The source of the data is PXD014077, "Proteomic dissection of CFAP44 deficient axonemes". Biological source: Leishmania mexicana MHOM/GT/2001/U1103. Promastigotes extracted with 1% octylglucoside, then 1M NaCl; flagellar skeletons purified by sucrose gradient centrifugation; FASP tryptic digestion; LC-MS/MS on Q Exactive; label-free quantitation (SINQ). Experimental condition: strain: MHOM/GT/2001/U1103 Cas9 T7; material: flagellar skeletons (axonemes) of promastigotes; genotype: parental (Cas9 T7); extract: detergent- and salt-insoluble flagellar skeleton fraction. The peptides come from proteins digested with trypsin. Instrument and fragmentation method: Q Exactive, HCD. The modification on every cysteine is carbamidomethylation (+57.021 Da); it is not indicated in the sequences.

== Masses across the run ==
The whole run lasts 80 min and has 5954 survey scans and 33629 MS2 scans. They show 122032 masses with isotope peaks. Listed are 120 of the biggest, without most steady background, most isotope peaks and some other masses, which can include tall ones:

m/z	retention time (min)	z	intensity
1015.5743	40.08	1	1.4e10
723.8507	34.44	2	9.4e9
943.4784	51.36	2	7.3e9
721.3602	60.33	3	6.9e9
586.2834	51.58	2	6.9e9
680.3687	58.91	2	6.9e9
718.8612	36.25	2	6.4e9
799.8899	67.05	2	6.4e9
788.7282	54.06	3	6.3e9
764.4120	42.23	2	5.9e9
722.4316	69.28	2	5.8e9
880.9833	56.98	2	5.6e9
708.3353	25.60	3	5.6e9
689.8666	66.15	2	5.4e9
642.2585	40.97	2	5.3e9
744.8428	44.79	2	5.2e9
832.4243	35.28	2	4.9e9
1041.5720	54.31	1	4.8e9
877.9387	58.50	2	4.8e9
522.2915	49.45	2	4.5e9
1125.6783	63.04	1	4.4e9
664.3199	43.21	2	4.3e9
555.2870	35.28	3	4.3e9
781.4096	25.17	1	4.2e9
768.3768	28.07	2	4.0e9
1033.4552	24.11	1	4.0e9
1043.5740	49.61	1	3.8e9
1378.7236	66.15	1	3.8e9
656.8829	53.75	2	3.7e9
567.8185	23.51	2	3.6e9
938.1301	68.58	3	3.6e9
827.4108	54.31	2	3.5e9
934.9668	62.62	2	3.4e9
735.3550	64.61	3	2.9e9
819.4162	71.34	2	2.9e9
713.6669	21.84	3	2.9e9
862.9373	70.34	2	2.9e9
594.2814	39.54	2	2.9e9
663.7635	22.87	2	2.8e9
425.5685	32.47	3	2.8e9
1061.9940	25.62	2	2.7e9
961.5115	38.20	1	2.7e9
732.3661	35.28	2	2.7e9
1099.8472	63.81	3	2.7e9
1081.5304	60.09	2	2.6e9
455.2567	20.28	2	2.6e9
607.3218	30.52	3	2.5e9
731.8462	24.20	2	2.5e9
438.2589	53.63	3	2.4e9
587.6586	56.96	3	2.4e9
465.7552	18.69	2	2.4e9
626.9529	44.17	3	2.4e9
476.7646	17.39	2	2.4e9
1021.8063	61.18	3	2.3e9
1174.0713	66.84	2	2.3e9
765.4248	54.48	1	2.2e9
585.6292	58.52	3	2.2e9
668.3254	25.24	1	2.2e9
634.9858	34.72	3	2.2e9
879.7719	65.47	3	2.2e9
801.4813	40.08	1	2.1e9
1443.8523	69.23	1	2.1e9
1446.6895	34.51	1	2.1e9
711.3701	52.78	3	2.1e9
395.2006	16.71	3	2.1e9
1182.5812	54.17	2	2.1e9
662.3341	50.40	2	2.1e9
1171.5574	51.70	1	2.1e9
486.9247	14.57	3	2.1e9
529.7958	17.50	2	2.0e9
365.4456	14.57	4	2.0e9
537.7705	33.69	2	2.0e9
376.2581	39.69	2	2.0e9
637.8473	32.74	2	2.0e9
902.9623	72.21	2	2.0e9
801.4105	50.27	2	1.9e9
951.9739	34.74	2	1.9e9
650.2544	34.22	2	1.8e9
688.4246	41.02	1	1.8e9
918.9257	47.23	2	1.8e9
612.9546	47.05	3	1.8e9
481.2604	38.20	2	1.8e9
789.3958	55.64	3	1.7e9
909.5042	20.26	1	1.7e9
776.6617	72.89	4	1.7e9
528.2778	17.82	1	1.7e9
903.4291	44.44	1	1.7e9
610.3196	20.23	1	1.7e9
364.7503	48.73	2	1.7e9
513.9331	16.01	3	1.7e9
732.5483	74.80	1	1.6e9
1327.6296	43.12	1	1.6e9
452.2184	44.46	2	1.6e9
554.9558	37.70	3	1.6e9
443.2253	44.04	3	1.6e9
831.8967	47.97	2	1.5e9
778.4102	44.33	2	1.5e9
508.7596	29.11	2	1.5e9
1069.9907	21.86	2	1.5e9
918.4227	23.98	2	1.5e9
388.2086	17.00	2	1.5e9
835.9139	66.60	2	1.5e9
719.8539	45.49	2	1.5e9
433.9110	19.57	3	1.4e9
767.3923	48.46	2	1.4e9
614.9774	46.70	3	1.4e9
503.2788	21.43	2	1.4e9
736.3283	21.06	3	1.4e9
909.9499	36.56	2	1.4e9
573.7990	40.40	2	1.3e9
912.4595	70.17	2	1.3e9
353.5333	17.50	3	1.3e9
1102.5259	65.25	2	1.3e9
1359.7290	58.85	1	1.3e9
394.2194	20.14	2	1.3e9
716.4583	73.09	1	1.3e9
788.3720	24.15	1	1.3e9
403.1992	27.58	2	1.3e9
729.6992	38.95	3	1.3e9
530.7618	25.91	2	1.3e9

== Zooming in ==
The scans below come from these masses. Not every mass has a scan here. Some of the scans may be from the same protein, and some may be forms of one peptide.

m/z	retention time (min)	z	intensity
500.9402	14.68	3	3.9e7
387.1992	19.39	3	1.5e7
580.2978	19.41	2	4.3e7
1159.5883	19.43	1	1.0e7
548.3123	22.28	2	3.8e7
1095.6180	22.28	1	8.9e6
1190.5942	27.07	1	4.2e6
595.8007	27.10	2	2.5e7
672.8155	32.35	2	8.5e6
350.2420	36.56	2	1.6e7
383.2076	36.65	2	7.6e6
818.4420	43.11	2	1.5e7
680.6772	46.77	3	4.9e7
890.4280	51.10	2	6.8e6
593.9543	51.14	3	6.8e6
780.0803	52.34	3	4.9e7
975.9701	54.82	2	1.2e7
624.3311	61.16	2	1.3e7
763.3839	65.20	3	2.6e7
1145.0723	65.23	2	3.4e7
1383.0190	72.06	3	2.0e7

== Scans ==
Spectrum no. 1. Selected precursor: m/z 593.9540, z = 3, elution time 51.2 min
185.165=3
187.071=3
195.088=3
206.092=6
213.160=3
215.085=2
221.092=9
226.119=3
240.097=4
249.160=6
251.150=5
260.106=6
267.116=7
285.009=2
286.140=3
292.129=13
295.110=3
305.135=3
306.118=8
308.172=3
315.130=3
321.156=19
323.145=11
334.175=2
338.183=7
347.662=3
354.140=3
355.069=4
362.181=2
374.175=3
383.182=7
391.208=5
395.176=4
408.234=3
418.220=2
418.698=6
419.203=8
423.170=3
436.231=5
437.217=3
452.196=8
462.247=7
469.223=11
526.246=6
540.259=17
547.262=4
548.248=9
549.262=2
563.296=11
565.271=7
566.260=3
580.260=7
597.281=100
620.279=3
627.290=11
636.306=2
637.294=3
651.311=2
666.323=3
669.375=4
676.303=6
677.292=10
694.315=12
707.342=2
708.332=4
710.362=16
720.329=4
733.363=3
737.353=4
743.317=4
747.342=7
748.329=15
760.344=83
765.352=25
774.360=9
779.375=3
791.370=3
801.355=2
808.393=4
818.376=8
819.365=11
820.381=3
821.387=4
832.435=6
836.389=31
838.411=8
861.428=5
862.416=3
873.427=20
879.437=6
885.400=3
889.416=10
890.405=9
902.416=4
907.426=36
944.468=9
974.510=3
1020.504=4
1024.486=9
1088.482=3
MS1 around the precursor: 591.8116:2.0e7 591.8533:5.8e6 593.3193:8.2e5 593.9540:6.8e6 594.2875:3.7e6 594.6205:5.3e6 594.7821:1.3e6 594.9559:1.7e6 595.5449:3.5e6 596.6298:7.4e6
Top candidate: QGHLEEAAALYGAMYR (very high)
Source protein: Tetratricopeptide repeat protein 29 (LMXM_25_1920, E9AXS4)
Fragment assignments: GH internal (195.09), YG internal (221.09), HL internal (251.15), GAM internal (260.11), MY-CO internal (267.12), YGA internal (292.13), MY internal (295.11), b3-H2O (305.14), b3-NH3 (306.12), GHL internal (308.17), y2-NH3 (321.16), b3 (323.15), LYG internal (334.18), y2 (338.18), b6++ (347.66), b7-H2O++ (374.18), b7++ (383.18), a4 (408.23), b4-H2O (418.22), b8++ (418.70), b4-NH3 (419.20), YGAM internal (423.17), b4 (436.23), y7++ (437.22), y3-NH3 (452.20), y3 (469.22), y4 (540.26), b5-H2O (547.26), b5-NH3 (548.25), b5 (565.27), y5-NH3 (580.26), y5 (597.28), a6 (666.32), b6-H2O (676.30), b6-NH3 (677.29), b6 (694.32), a7 (737.35), y6-NH3 (743.32), b7-H2O (747.34), b7-NH3 (748.33), y6 (760.34), b7 (765.35), a8 (808.39), b8-H2O (818.38), b8-NH3 (819.37), b8 (836.39), y7 (873.43), a9 (879.44), b9-H2O (889.42), b9-NH3 (890.41), b9 (907.43), y8 (944.47), b10 (1020.50)
Another precursor seems to contribute: VGEQFTGM(+15.99)FR [z=2] - b3 (286.14), y4 (526.25), y5 (627.29), y6 (774.36), y7 (902.42), y9 (1088.48)

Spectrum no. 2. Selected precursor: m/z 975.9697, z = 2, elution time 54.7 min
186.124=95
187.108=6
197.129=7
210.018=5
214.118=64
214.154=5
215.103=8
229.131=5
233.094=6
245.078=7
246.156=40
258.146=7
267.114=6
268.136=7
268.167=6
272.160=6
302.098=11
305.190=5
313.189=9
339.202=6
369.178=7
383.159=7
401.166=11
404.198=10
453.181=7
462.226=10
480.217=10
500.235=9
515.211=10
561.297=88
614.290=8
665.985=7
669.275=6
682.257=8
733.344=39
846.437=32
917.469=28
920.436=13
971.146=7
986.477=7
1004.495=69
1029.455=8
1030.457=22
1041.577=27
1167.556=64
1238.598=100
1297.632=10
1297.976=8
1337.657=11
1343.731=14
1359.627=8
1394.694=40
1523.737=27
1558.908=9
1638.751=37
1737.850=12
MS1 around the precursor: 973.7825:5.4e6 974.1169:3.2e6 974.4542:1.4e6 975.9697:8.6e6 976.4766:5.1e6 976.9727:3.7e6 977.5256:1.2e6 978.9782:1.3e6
Top candidate: NVVDEGVAYSALGDVSEAR (high)
Source protein: Tetratricopeptide repeat protein 29 (LMXM_25_1920, E9AXS4)
Fragment assignments: a2 (186.12), VS internal (187.11), b2 (214.12), VD internal (215.10), y2-NH3 (229.13), DE internal (245.08), y2 (246.16), SAL internal (272.16), DEG internal (302.10), b3 (313.19), VDEG internal (401.17), y4 (462.23), y5 (561.30), b6 (614.29), y7 (733.34), y8 (846.44), y9 (917.47), y10-H2O (986.48), y10 (1004.50), y11 (1167.56), y12 (1238.60), y13 (1337.66), y14 (1394.69), y15 (1523.74), y16 (1638.75), y17 (1737.85)

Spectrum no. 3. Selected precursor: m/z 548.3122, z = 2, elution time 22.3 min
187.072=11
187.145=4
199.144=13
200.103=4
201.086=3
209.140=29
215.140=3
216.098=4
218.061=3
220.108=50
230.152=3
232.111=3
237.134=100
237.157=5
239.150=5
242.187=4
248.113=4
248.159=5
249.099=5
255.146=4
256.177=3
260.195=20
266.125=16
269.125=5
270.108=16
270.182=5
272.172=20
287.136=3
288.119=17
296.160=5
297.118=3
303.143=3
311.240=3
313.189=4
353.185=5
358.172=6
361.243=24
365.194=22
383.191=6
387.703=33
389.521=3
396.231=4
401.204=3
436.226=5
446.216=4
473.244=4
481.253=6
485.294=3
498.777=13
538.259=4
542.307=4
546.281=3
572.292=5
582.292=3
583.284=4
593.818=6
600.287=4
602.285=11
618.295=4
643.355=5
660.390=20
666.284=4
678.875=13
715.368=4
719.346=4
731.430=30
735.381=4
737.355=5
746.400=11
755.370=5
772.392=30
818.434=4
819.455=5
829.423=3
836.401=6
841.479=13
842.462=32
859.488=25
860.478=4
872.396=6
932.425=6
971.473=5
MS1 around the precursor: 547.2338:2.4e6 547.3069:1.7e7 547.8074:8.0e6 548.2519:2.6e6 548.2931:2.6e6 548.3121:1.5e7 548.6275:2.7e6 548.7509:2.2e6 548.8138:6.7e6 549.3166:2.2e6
Top candidate: VHQALGETLK (very high)
Source protein: Tetratricopeptide repeat protein 29 (LMXM_25_1920, E9AXS4)
Fragment assignments: GE internal (187.07), TL-CO internal (187.15), QA internal (200.10), a2 (209.14), TL internal (215.14), b2 (237.13), y2-H2O (242.19), y2 (260.20), HQ internal (266.13), GET-H2O internal (270.11), GET internal (288.12), QAL internal (313.19), y3 (361.24), b3 (365.19), LGET internal (401.20), b4 (436.23), y9++ (498.78), y6-NH3 (643.36), y6 (660.39), y7 (731.43), b7 (735.38), y8-H2O (841.48), y8-NH3 (842.46), y8 (859.49)

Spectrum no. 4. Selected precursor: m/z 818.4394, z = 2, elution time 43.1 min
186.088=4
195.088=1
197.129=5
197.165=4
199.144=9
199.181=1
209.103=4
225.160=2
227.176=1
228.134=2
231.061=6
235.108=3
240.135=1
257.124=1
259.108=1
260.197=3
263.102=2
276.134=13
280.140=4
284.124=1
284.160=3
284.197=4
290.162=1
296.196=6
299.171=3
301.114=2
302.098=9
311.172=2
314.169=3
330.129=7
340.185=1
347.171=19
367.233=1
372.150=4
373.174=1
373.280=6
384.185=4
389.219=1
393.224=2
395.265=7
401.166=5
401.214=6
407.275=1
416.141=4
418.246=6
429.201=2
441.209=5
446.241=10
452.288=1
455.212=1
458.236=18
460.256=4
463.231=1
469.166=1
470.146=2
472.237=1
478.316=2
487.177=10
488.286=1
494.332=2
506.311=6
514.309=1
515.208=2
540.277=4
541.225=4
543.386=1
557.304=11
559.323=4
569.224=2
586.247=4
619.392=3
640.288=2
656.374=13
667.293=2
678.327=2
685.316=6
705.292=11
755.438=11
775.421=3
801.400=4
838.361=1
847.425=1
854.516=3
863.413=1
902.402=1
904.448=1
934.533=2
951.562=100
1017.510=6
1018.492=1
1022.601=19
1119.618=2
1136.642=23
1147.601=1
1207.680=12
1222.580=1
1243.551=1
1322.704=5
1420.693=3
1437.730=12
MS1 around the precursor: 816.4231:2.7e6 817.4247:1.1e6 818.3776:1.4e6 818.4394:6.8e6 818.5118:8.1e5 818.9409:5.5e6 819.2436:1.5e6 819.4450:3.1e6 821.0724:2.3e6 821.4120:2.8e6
Top candidate: VVDDANAPVVVVGPER (very high)
Source protein: Tetratricopeptide repeat protein 29 (LMXM_25_1920, E9AXS4)
Fragment assignments: AN internal (186.09), PV internal (197.13), b2 (199.14), DD internal (231.06), ANA internal (257.12), GPE internal (284.12), PVV internal (296.20), DAN internal (301.11), DDA internal (302.10), b3 (314.17), VDD internal (330.13), APVV internal (367.23), DANA internal (372.15), y3-NH3 (384.19), PVVV internal (395.27), VDDA internal (401.17), y3 (401.21), DDAN internal (416.14), b4 (429.20), y4-NH3 (441.21), y4 (458.24), PVVVV internal (494.33), y5-NH3 (540.28), y5 (557.30), y6 (656.37), b7 (685.32), y7 (755.44), y8 (854.52), y9-NH3 (934.53), y9 (951.56), y10 (1022.60), y11-NH3 (1119.62), y11 (1136.64), y12 (1207.68), y13 (1322.70), y14-NH3 (1420.69), y14 (1437.73)

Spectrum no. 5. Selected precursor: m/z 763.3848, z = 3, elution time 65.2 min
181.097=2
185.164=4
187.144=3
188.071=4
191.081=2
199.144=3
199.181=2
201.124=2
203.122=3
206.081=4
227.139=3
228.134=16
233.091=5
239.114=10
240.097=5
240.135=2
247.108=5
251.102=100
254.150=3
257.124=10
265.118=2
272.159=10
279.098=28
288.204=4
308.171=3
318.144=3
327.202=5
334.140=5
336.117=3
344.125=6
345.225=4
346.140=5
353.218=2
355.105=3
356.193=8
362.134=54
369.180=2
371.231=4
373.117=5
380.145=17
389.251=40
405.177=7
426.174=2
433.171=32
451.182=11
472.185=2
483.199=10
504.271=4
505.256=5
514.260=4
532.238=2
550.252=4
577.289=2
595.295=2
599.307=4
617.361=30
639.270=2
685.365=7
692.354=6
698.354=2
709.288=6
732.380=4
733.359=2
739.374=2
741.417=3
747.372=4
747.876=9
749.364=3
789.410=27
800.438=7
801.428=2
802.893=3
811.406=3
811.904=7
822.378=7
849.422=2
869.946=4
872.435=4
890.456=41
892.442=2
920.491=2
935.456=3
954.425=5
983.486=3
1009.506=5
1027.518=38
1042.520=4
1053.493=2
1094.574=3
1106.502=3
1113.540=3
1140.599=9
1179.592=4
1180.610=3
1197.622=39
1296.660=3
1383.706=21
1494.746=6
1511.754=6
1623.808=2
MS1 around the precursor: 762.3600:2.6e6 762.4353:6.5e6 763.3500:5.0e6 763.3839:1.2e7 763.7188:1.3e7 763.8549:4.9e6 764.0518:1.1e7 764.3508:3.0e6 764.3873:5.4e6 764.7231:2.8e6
Top candidate: DYTAVVQQWGLHTGDIDTLR (very high)
Source protein: Flagellar attachment zone protein (LMXM_33_0690, E9B4N8)
Fragment assignments: VV internal (199.14), VQ internal (228.13), HT internal (239.11), YT-H2O internal (247.11), a2 (251.10), TAV-H2O internal (254.15), QQ internal (257.12), YT internal (265.12), TAV internal (272.16), b2 (279.10), y2 (288.20), GLH internal (308.17), VVQ internal (327.20), VQQ internal (356.19), b3-H2O (362.13), TAVV internal (371.23), b3 (380.15), y3 (389.25), b4-H2O (433.17), b4 (451.18), y9-H2O++ (505.26), y9++ (514.26), b5-H2O (532.24), b5 (550.25), y5 (617.36), y12++ (692.35), y13-H2O++ (747.37), y13-NH3++ (747.88), y7 (789.41), y14-H2O++ (811.41), y14-NH3++ (811.90), y15++ (869.95), y8 (890.46), y9-H2O (1009.51), y9 (1027.52), y10 (1140.60), y11 (1197.62), y12 (1383.71), y13-NH3 (1494.75), y13 (1511.75)

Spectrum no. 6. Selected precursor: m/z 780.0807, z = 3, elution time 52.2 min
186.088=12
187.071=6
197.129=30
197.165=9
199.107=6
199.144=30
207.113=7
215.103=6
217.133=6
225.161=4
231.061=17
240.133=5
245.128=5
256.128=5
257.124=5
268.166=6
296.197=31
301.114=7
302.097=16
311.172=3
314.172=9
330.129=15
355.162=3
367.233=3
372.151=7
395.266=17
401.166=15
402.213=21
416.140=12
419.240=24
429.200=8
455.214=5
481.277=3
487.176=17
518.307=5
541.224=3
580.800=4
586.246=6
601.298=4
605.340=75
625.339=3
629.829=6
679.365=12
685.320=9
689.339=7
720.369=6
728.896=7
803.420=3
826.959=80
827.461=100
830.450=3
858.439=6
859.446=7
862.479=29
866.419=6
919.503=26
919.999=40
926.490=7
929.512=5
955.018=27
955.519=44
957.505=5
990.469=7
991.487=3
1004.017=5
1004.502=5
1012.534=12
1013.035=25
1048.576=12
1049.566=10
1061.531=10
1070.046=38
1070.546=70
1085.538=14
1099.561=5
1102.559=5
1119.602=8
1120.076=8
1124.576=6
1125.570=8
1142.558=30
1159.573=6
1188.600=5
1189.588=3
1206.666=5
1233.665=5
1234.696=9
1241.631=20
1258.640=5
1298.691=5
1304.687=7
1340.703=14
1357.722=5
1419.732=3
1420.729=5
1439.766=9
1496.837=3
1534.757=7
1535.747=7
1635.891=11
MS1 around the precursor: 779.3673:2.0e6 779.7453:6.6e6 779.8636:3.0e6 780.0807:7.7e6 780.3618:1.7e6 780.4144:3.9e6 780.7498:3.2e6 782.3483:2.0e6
Top candidate: VVDDANAPVVVVGPERDSVPFR with an M+1 precursor (very high)
Source protein: Tetratricopeptide repeat protein 29 (LMXM_25_1920, E9AXS4)
Fragment assignments: AN internal (186.09), DA internal (187.07), PV internal (197.13), b2 (199.14), VD internal (215.10), PF-CO internal (217.13), DD internal (231.06), PF internal (245.13), ANA internal (257.12), APV internal (268.17), PVV internal (296.20), DAN internal (301.11), DDA internal (302.10), b3 (314.17), VDD internal (330.13), APVV internal (367.23), DANA internal (372.15), PVVV internal (395.27), VDDA internal (401.17), y3-NH3 (402.21), DDAN internal (416.14), y3 (419.24), b4 (429.20), y4 (518.31), y5 (605.34), y11++ (629.83), y12++ (679.37), b7 (685.32), y6 (720.37), y13++ (728.90), y15++ (826.96), y15++ M+1 (827.46), b17-NH3++ (858.44), y7-NH3 (859.45), y16++ (862.48), y17++ (919.50), y17++ M+1 (920.00), y18++ (955.02), y18++ M+1 (955.52), y19-NH3++ (1004.02), y19++ (1012.53), y19++ M+1 (1013.04), y20-NH3++ (1061.53), y20++ (1070.05), y20++ M+1 (1070.55), y9-NH3 (1085.54), y9 (1102.56), y10-NH3 (1142.56), y10 (1159.57), y11-NH3 (1241.63), y11 (1258.64), y12-NH3 (1340.70), y12 (1357.72), y13-NH3 (1439.77), y15-NH3 (1635.89)

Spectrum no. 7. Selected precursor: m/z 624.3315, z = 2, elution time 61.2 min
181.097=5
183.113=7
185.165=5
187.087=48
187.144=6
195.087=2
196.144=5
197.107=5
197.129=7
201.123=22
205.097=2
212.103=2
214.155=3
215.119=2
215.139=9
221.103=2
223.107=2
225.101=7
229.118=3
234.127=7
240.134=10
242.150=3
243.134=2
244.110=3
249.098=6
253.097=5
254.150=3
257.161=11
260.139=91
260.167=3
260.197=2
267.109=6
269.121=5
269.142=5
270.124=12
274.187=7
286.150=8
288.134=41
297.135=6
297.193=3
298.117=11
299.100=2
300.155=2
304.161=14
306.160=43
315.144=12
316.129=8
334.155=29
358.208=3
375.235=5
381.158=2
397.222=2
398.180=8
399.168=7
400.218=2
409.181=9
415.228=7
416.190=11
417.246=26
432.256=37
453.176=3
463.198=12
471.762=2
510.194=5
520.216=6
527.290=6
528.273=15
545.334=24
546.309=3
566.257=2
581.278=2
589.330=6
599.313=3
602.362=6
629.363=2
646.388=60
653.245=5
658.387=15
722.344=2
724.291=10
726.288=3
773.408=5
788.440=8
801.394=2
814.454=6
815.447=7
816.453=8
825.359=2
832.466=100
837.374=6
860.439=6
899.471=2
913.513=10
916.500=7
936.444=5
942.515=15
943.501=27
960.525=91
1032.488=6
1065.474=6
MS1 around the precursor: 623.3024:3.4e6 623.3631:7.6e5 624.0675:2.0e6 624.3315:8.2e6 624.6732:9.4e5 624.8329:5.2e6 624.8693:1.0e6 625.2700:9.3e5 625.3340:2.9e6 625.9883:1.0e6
Top candidate: TWQWTLGTVR (very high)
Source protein: Flagellar attachment zone protein (LMXM_33_0690, E9B4N8)
Fragment assignments: TV-H2O internal (183.11), TL-CO internal (187.14), TL-H2O internal (197.13), TV internal (201.12), TL internal (215.14), y2-NH3 (257.16), a2 (260.14), b2-H2O (270.12), y2 (274.19), b2 (288.13), WQ internal (315.14), y3-NH3 (358.21), y3 (375.24), b3-H2O (398.18), b3-NH3 (399.17), y4-NH3 (415.23), b3 (416.19), y4 (432.26), y8-H2O++ (471.76), y5 (545.33), y6-NH3 (629.36), y6 (646.39), y7-H2O (814.45), y7-NH3 (815.45), y7 (832.47), y8-H2O (942.52), y8-NH3 (943.50), y8 (960.53)

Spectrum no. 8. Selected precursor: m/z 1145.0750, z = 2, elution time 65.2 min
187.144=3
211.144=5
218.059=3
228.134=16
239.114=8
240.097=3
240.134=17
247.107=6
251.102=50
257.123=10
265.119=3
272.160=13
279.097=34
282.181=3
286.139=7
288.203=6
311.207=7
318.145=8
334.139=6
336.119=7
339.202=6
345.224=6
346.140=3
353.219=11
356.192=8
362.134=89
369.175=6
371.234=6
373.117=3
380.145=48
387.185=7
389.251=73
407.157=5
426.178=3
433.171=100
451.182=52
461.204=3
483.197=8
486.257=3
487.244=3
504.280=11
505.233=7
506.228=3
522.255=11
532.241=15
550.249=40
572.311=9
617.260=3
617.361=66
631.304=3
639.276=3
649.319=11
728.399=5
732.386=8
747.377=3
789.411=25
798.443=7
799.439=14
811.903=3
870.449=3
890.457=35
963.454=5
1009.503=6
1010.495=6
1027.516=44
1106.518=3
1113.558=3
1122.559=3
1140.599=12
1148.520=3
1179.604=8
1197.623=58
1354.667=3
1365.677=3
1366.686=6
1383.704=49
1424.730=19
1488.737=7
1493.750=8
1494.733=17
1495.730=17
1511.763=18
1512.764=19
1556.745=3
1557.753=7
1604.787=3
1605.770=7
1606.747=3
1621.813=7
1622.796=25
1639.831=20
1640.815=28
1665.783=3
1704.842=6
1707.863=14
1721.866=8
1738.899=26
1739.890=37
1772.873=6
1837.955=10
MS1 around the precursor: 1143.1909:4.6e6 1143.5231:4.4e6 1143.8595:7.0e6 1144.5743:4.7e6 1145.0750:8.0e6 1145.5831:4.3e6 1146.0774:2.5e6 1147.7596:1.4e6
Top candidate: DYTAVVQQWGLHTGDIDTLR with an M+1 precursor (very high)
Source protein: Flagellar attachment zone protein (LMXM_33_0690, E9B4N8)
Fragment assignments: VQ internal (228.13), HT internal (239.11), YT-H2O internal (247.11), a2 (251.10), QQ internal (257.12), YT internal (265.12), TAV internal (272.16), b2 (279.10), GDI internal (286.14), y2 (288.20), VQQ internal (356.19), b3-H2O (362.13), b3 (380.15), TGDI internal (387.19), y3 (389.25), b4-H2O (433.17), b4 (451.18), y4 (504.28), a5 (522.26), b5-H2O (532.24), b5 (550.25), y5 (617.36), b6-H2O (631.30), b6 (649.32), y6 (732.39), y13-H2O++ (747.38), y7 (789.41), y14-NH3++ (811.90), y8 (890.46), y9-H2O (1009.50), y9-NH3 (1010.50), y9 (1027.52), y10 (1140.60), y11-H2O (1179.60), y11 (1197.62), y12-H2O (1365.68), y12-NH3 (1366.69), y12 (1383.70), y13-H2O (1493.75), y13-NH3 (1494.73), y13-NH3 M+1 (1495.73), y13 (1511.76), y13 M+1 (1512.76), b14 (1556.75), b14 M+1 (1557.75), y14-H2O (1621.81), y14-NH3 (1622.80), y14 (1639.83), y15-NH3 (1721.87), y15 (1738.90), y15 M+1 (1739.89), y16 (1837.96)

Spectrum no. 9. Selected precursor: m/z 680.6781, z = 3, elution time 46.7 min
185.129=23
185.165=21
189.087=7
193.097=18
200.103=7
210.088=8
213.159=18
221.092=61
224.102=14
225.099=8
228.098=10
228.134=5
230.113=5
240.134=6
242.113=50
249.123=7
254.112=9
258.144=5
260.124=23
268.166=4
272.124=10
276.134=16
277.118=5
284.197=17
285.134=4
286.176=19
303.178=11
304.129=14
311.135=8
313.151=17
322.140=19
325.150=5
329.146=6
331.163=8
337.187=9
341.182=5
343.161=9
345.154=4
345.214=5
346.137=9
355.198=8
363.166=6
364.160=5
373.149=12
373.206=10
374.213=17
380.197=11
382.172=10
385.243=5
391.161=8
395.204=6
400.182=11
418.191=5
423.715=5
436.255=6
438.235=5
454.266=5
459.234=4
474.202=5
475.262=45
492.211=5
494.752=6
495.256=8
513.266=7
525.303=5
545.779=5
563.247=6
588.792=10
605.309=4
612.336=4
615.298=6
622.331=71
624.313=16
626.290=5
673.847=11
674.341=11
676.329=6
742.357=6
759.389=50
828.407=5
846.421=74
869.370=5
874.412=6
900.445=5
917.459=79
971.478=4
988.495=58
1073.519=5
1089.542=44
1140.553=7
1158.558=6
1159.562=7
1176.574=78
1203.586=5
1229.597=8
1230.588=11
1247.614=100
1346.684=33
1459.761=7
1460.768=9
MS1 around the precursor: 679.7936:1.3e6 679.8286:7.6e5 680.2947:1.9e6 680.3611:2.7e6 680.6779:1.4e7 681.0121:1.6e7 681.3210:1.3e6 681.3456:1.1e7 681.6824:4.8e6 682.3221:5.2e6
Top candidate: YGTSTALVASTAASHFTAGAR (very high)
Source protein: Tetratricopeptide repeat protein 29 (LMXM_25_1920, E9AXS4)
Fragment assignments: AL internal (185.13), LV-CO internal (185.17), TS internal (189.09), a2 (193.10), AGA internal (200.10), LV internal (213.16), b2 (221.09), SH internal (225.10), AAS internal (230.11), VAS-H2O internal (240.13), STA-H2O internal (242.11), FT internal (249.12), VAS internal (258.14), STA internal (260.12), TAL-H2O internal (268.17), ALV internal (284.20), HF internal (285.13), TAL internal (286.18), y3 (303.18), b3-H2O (304.13), b3 (322.14), ASTA internal (331.16), STAL internal (373.21), y4 (374.21), y7++ (380.20), TALV internal (385.24), b4-H2O (391.16), y8++ (423.72), y9++ (459.23), y5 (475.26), b5-H2O (492.21), y10++ (494.75), b6-H2O (563.25), y12++ (588.79), y6-NH3 (605.31), y6 (622.33), y13++ (624.31), y14++ (673.85), b7-H2O (676.33), y7-NH3 (742.36), y7 (759.39), y8-H2O (828.41), y8 (846.42), y9 (917.46), y10-NH3 (971.48), y10 (988.50), y11 (1089.54), y12-H2O (1158.56), y12-H2O M+1 (1159.56), y12 (1176.57), y13-H2O (1229.60), y13-NH3 (1230.59), y13 (1247.61), y14 (1346.68), y15 (1459.76), y15 M+1 (1460.77)

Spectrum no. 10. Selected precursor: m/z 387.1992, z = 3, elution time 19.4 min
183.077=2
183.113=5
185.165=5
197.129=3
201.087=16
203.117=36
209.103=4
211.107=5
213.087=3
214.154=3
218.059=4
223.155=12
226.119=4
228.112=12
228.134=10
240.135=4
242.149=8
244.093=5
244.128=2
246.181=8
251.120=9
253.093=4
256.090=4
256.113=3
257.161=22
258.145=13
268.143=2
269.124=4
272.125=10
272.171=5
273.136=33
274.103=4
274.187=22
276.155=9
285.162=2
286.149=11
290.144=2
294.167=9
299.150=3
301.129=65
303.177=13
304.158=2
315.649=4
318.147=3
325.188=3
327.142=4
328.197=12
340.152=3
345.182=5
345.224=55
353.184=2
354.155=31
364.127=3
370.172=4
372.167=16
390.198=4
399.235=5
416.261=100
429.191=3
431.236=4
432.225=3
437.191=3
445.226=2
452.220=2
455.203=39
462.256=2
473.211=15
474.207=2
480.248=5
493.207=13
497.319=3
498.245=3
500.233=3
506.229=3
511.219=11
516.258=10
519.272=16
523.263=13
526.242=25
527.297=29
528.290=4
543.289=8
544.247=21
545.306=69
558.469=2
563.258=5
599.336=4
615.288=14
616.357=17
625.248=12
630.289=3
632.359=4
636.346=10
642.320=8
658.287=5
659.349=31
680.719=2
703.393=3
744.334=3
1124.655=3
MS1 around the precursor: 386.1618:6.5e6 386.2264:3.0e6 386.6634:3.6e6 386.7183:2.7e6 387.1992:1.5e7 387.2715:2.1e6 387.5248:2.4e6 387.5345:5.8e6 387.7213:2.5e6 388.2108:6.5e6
Top candidate: HYATAAEAAVR (very high)
Source protein: Tetratricopeptide repeat protein 29 (LMXM_25_1920, E9AXS4)
Fragment assignments: AE-H2O internal (183.08), AE internal (201.09), ATA-H2O internal (226.12), AAV internal (242.15), ATA internal (244.13), y2-NH3 (257.16), AAE internal (272.13), a2 (273.14), y2 (274.19), b2 (301.13), y3-NH3 (328.20), y3 (345.22), b3-H2O (354.16), b3 (372.17), y4-NH3 (399.24), y4 (416.26), b4-H2O (455.20), b4 (473.21), a5 (516.26), b5-H2O (526.24), y5-H2O (527.30), b5 (544.25), y5 (545.31), b6 (615.29), b7 (744.33)

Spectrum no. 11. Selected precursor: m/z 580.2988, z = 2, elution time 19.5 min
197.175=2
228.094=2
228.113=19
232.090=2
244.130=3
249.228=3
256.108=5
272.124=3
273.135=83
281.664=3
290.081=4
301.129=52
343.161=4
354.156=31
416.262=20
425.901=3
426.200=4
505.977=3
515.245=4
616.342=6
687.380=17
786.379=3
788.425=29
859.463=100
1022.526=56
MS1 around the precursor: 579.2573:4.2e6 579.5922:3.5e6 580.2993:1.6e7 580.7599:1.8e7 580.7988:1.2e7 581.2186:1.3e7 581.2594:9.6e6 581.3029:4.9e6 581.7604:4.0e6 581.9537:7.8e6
Top candidate: HYATAAEAAVR (very high)
Source protein: Tetratricopeptide repeat protein 29 (LMXM_25_1920, E9AXS4)
Fragment assignments: ATA internal (244.13), AAE internal (272.12), a2 (273.14), b2 (301.13), AAEA internal (343.16), b3-H2O (354.16), y4 (416.26), y6 (616.34), y7 (687.38), y8 (788.43), y9 (859.46), y10 (1022.53)

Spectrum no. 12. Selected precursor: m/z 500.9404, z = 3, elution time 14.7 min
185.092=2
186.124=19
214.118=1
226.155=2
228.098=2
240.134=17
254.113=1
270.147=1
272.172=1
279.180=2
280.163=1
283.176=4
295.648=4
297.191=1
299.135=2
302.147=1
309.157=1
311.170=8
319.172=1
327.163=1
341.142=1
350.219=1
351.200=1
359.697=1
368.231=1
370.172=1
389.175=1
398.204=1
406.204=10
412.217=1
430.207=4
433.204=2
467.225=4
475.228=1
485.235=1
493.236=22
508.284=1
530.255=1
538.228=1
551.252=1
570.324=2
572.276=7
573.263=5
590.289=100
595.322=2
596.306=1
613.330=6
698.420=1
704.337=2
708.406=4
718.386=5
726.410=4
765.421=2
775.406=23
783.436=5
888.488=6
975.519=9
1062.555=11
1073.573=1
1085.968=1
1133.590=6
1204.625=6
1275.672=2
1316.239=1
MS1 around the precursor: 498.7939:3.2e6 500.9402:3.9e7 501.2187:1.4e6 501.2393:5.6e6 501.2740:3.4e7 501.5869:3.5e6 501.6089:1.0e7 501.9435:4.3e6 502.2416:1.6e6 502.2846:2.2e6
Top candidate: KPAAASSLGKPSSSGR (very high)
Source protein: Tetratricopeptide repeat protein 29 (LMXM_25_1920, E9AXS4)
Fragment assignments: PS internal (185.09), GK internal (186.12), AAA internal (214.12), b2 (226.16), PAA internal (240.13), b3-H2O (279.18), b3-NH3 (280.16), GKP internal (283.18), y6++ (295.65), b3 (297.19), y3-NH3 (302.15), PAAA internal (311.17), y3 (319.17), b4-H2O (350.22), b4-NH3 (351.20), y7++ (359.70), b4 (368.23), y4-NH3 (389.18), PAAAS internal (398.20), y4 (406.20), y5-H2O (475.23), PAAASS internal (485.24), y5 (493.24), b6-H2O (508.28), y6-H2O (572.28), y6-NH3 (573.26), y6 (590.29), b7-H2O (595.32), b7-NH3 (596.31), b7 (613.33), a8 (698.42), b8-H2O (708.41), y7 (718.39), b8 (726.41), b9-H2O (765.42), y8 (775.41), b9 (783.44), y9 (888.49), y10 (975.52), y11 (1062.56), y12 (1133.59), y13 (1204.63), y14 (1275.67)

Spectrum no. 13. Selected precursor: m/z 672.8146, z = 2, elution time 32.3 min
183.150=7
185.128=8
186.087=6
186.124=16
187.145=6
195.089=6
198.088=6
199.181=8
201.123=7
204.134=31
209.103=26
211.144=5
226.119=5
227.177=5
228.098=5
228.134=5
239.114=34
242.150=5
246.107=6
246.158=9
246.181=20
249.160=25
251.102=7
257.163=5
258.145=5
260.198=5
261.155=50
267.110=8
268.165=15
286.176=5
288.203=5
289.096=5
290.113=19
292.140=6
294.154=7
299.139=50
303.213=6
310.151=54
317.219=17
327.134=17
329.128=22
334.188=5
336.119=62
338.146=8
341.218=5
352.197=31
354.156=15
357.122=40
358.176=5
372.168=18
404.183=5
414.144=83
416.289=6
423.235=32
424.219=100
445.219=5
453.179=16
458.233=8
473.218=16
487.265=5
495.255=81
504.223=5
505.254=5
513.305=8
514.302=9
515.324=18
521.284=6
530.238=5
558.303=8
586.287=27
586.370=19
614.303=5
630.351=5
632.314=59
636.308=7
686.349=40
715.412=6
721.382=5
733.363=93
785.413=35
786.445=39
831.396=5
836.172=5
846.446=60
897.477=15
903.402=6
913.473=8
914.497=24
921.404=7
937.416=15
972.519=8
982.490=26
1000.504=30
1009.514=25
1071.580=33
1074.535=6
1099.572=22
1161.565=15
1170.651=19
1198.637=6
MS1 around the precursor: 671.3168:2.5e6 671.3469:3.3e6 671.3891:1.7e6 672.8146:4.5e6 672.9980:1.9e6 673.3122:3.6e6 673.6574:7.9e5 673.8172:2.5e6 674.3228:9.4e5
Top candidate: GDYYLTHAYGGK (very high)
Source protein: Tetratricopeptide repeat protein 29 (LMXM_25_1920, E9AXS4)
Fragment assignments: y2-H2O (186.12), y2 (204.13), y3 (261.16), THA-H2O internal (292.14), THA internal (310.15), LTH-H2O internal (334.19), b3 (336.12), LTH internal (352.20), y7-H2O++ (358.18), HAY internal (372.17), LTHA internal (423.24), y4 (424.22), THAY internal (473.22), y5 (495.26), y9++ (505.25), y6 (632.31), y7 (733.36), y8 (846.45), b8-H2O (903.40), b8 (921.40), y9 (1009.51)
Another precursor seems to contribute: LASCQAEAVQLR [z=2] - b2 (185.13), y2 (288.20), y5 (586.37), y6 (715.41), y7 (786.45), y9 (1074.54), y10 (1161.57)

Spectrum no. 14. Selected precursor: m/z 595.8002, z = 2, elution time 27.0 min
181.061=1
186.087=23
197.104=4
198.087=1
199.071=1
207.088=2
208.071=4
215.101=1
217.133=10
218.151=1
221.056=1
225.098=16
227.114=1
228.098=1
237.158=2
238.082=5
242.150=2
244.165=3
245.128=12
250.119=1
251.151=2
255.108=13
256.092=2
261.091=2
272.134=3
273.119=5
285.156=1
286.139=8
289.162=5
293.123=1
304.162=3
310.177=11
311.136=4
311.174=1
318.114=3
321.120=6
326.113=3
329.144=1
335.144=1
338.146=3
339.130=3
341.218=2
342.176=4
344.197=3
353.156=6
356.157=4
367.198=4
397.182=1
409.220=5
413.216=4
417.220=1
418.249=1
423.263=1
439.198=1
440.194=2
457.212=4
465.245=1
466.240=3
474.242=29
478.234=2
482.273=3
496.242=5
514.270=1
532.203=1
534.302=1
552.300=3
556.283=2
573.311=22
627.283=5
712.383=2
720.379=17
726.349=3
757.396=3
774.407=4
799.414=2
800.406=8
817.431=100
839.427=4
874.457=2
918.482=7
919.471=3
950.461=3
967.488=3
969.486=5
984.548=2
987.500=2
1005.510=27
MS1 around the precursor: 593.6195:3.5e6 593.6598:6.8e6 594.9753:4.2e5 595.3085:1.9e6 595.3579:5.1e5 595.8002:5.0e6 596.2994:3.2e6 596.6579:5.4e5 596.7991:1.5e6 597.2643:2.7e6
Top candidate: GQSTPFVGQGGR (very high)
Source protein: Tetratricopeptide repeat protein 29 (LMXM_25_1920, E9AXS4)
Fragment assignments: b2 (186.09), a3 (245.13), b3-H2O (255.11), b3-NH3 (256.09), y3-NH3 (272.13), b3 (273.12), VGQ internal (285.16), STP internal (286.14), y3 (289.16), VGQG internal (342.18), PFV internal (344.20), b4-H2O (356.16), y8++ (409.22), y4 (417.22), y5-NH3 (457.21), y5 (474.24), y6-NH3 (556.28), y6 (573.31), y7 (720.38), y8-NH3 (800.41), y8 (817.43), y9 (918.48), y10-H2O (987.50), y10 (1005.51)

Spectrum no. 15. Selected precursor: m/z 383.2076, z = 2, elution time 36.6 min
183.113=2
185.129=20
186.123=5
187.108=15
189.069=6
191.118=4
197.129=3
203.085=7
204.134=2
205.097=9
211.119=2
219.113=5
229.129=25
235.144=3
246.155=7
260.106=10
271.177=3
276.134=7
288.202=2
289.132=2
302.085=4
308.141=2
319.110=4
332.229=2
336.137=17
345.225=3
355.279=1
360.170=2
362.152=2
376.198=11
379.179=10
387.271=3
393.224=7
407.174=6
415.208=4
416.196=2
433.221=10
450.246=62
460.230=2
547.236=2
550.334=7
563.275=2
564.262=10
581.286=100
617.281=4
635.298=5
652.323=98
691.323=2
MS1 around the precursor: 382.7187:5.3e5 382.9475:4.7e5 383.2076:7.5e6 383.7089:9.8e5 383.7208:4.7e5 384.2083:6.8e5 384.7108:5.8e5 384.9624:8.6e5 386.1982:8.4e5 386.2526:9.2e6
Top candidate: IAMGFAR (very high)
Source protein: Tetratricopeptide repeat protein 29 (LMXM_25_1920, E9AXS4)
Fragment assignments: b2 (185.13), MG internal (189.07), FA-CO internal (191.12), AM internal (203.09), GF internal (205.10), FA internal (219.11), y2-NH3 (229.13), y2 (246.16), AMG internal (260.11), GFA internal (276.13), MGF internal (336.14), y3-NH3 (376.20), y3 (393.22), AMGF internal (407.17), y4-NH3 (433.22), y4 (450.25), y5-NH3 (564.26), y5 (581.29), y6-NH3 (635.30), y6 (652.32)

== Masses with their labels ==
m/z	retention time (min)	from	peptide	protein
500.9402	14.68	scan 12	KPAAASSLGKPSSSGR	Tetratricopeptide repeat protein 29 (E9AXS4)
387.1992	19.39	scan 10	HYATAAEAAVR	Tetratricopeptide repeat protein 29 (E9AXS4)
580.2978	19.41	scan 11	HYATAAEAAVR	Tetratricopeptide repeat protein 29 (E9AXS4)
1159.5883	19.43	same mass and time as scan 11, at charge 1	HYATAAEAAVR	Tetratricopeptide repeat protein 29 (E9AXS4)
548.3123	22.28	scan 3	VHQALGETLK	Tetratricopeptide repeat protein 29 (E9AXS4)
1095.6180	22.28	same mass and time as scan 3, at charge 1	VHQALGETLK	Tetratricopeptide repeat protein 29 (E9AXS4)
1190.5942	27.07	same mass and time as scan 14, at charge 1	GQSTPFVGQGGR	Tetratricopeptide repeat protein 29 (E9AXS4)
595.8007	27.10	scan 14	GQSTPFVGQGGR	Tetratricopeptide repeat protein 29 (E9AXS4)
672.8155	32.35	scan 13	GDYYLTHAYGGK	Tetratricopeptide repeat protein 29 (E9AXS4)
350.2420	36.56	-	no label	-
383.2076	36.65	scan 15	IAMGFAR	Tetratricopeptide repeat protein 29 (E9AXS4)
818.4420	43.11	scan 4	VVDDANAPVVVVGPER	Tetratricopeptide repeat protein 29 (E9AXS4)
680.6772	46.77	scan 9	YGTSTALVASTAASHFTAGAR	Tetratricopeptide repeat protein 29 (E9AXS4)
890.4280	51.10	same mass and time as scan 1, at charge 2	QGHLEEAAALYGAMYR	Tetratricopeptide repeat protein 29 (E9AXS4)
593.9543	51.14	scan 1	QGHLEEAAALYGAMYR	Tetratricopeptide repeat protein 29 (E9AXS4)
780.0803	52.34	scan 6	VVDDANAPVVVVGPERDSVPFR with an M+1 precursor	Tetratricopeptide repeat protein 29 (E9AXS4)
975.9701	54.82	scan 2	NVVDEGVAYSALGDVSEAR	Tetratricopeptide repeat protein 29 (E9AXS4)
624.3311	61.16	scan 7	TWQWTLGTVR	Flagellar attachment zone protein (E9B4N8)
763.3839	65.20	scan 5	DYTAVVQQWGLHTGDIDTLR	Flagellar attachment zone protein (E9B4N8)
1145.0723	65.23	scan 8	DYTAVVQQWGLHTGDIDTLR with an M+1 precursor	Flagellar attachment zone protein (E9B4N8)
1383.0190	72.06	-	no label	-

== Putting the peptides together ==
- Scans 1, 2, 3, 4, 6, 9, 10, 11, 12, 13, 14 and 15: 11 peptides of Tetratricopeptide repeat protein 29 (LMXM_25_1920, E9AXS4). These scans cover residues 11-26, 51-83, 117-138, 257-272, 293-302, 312-322, 325-343 and 454-472 of its 494 residues.
- Scans 5, 7 and 8: 2 peptides of Flagellar attachment zone protein (LMXM_33_0690, E9B4N8). These scans cover residues 30-39 and 43-62 of its 2005 residues.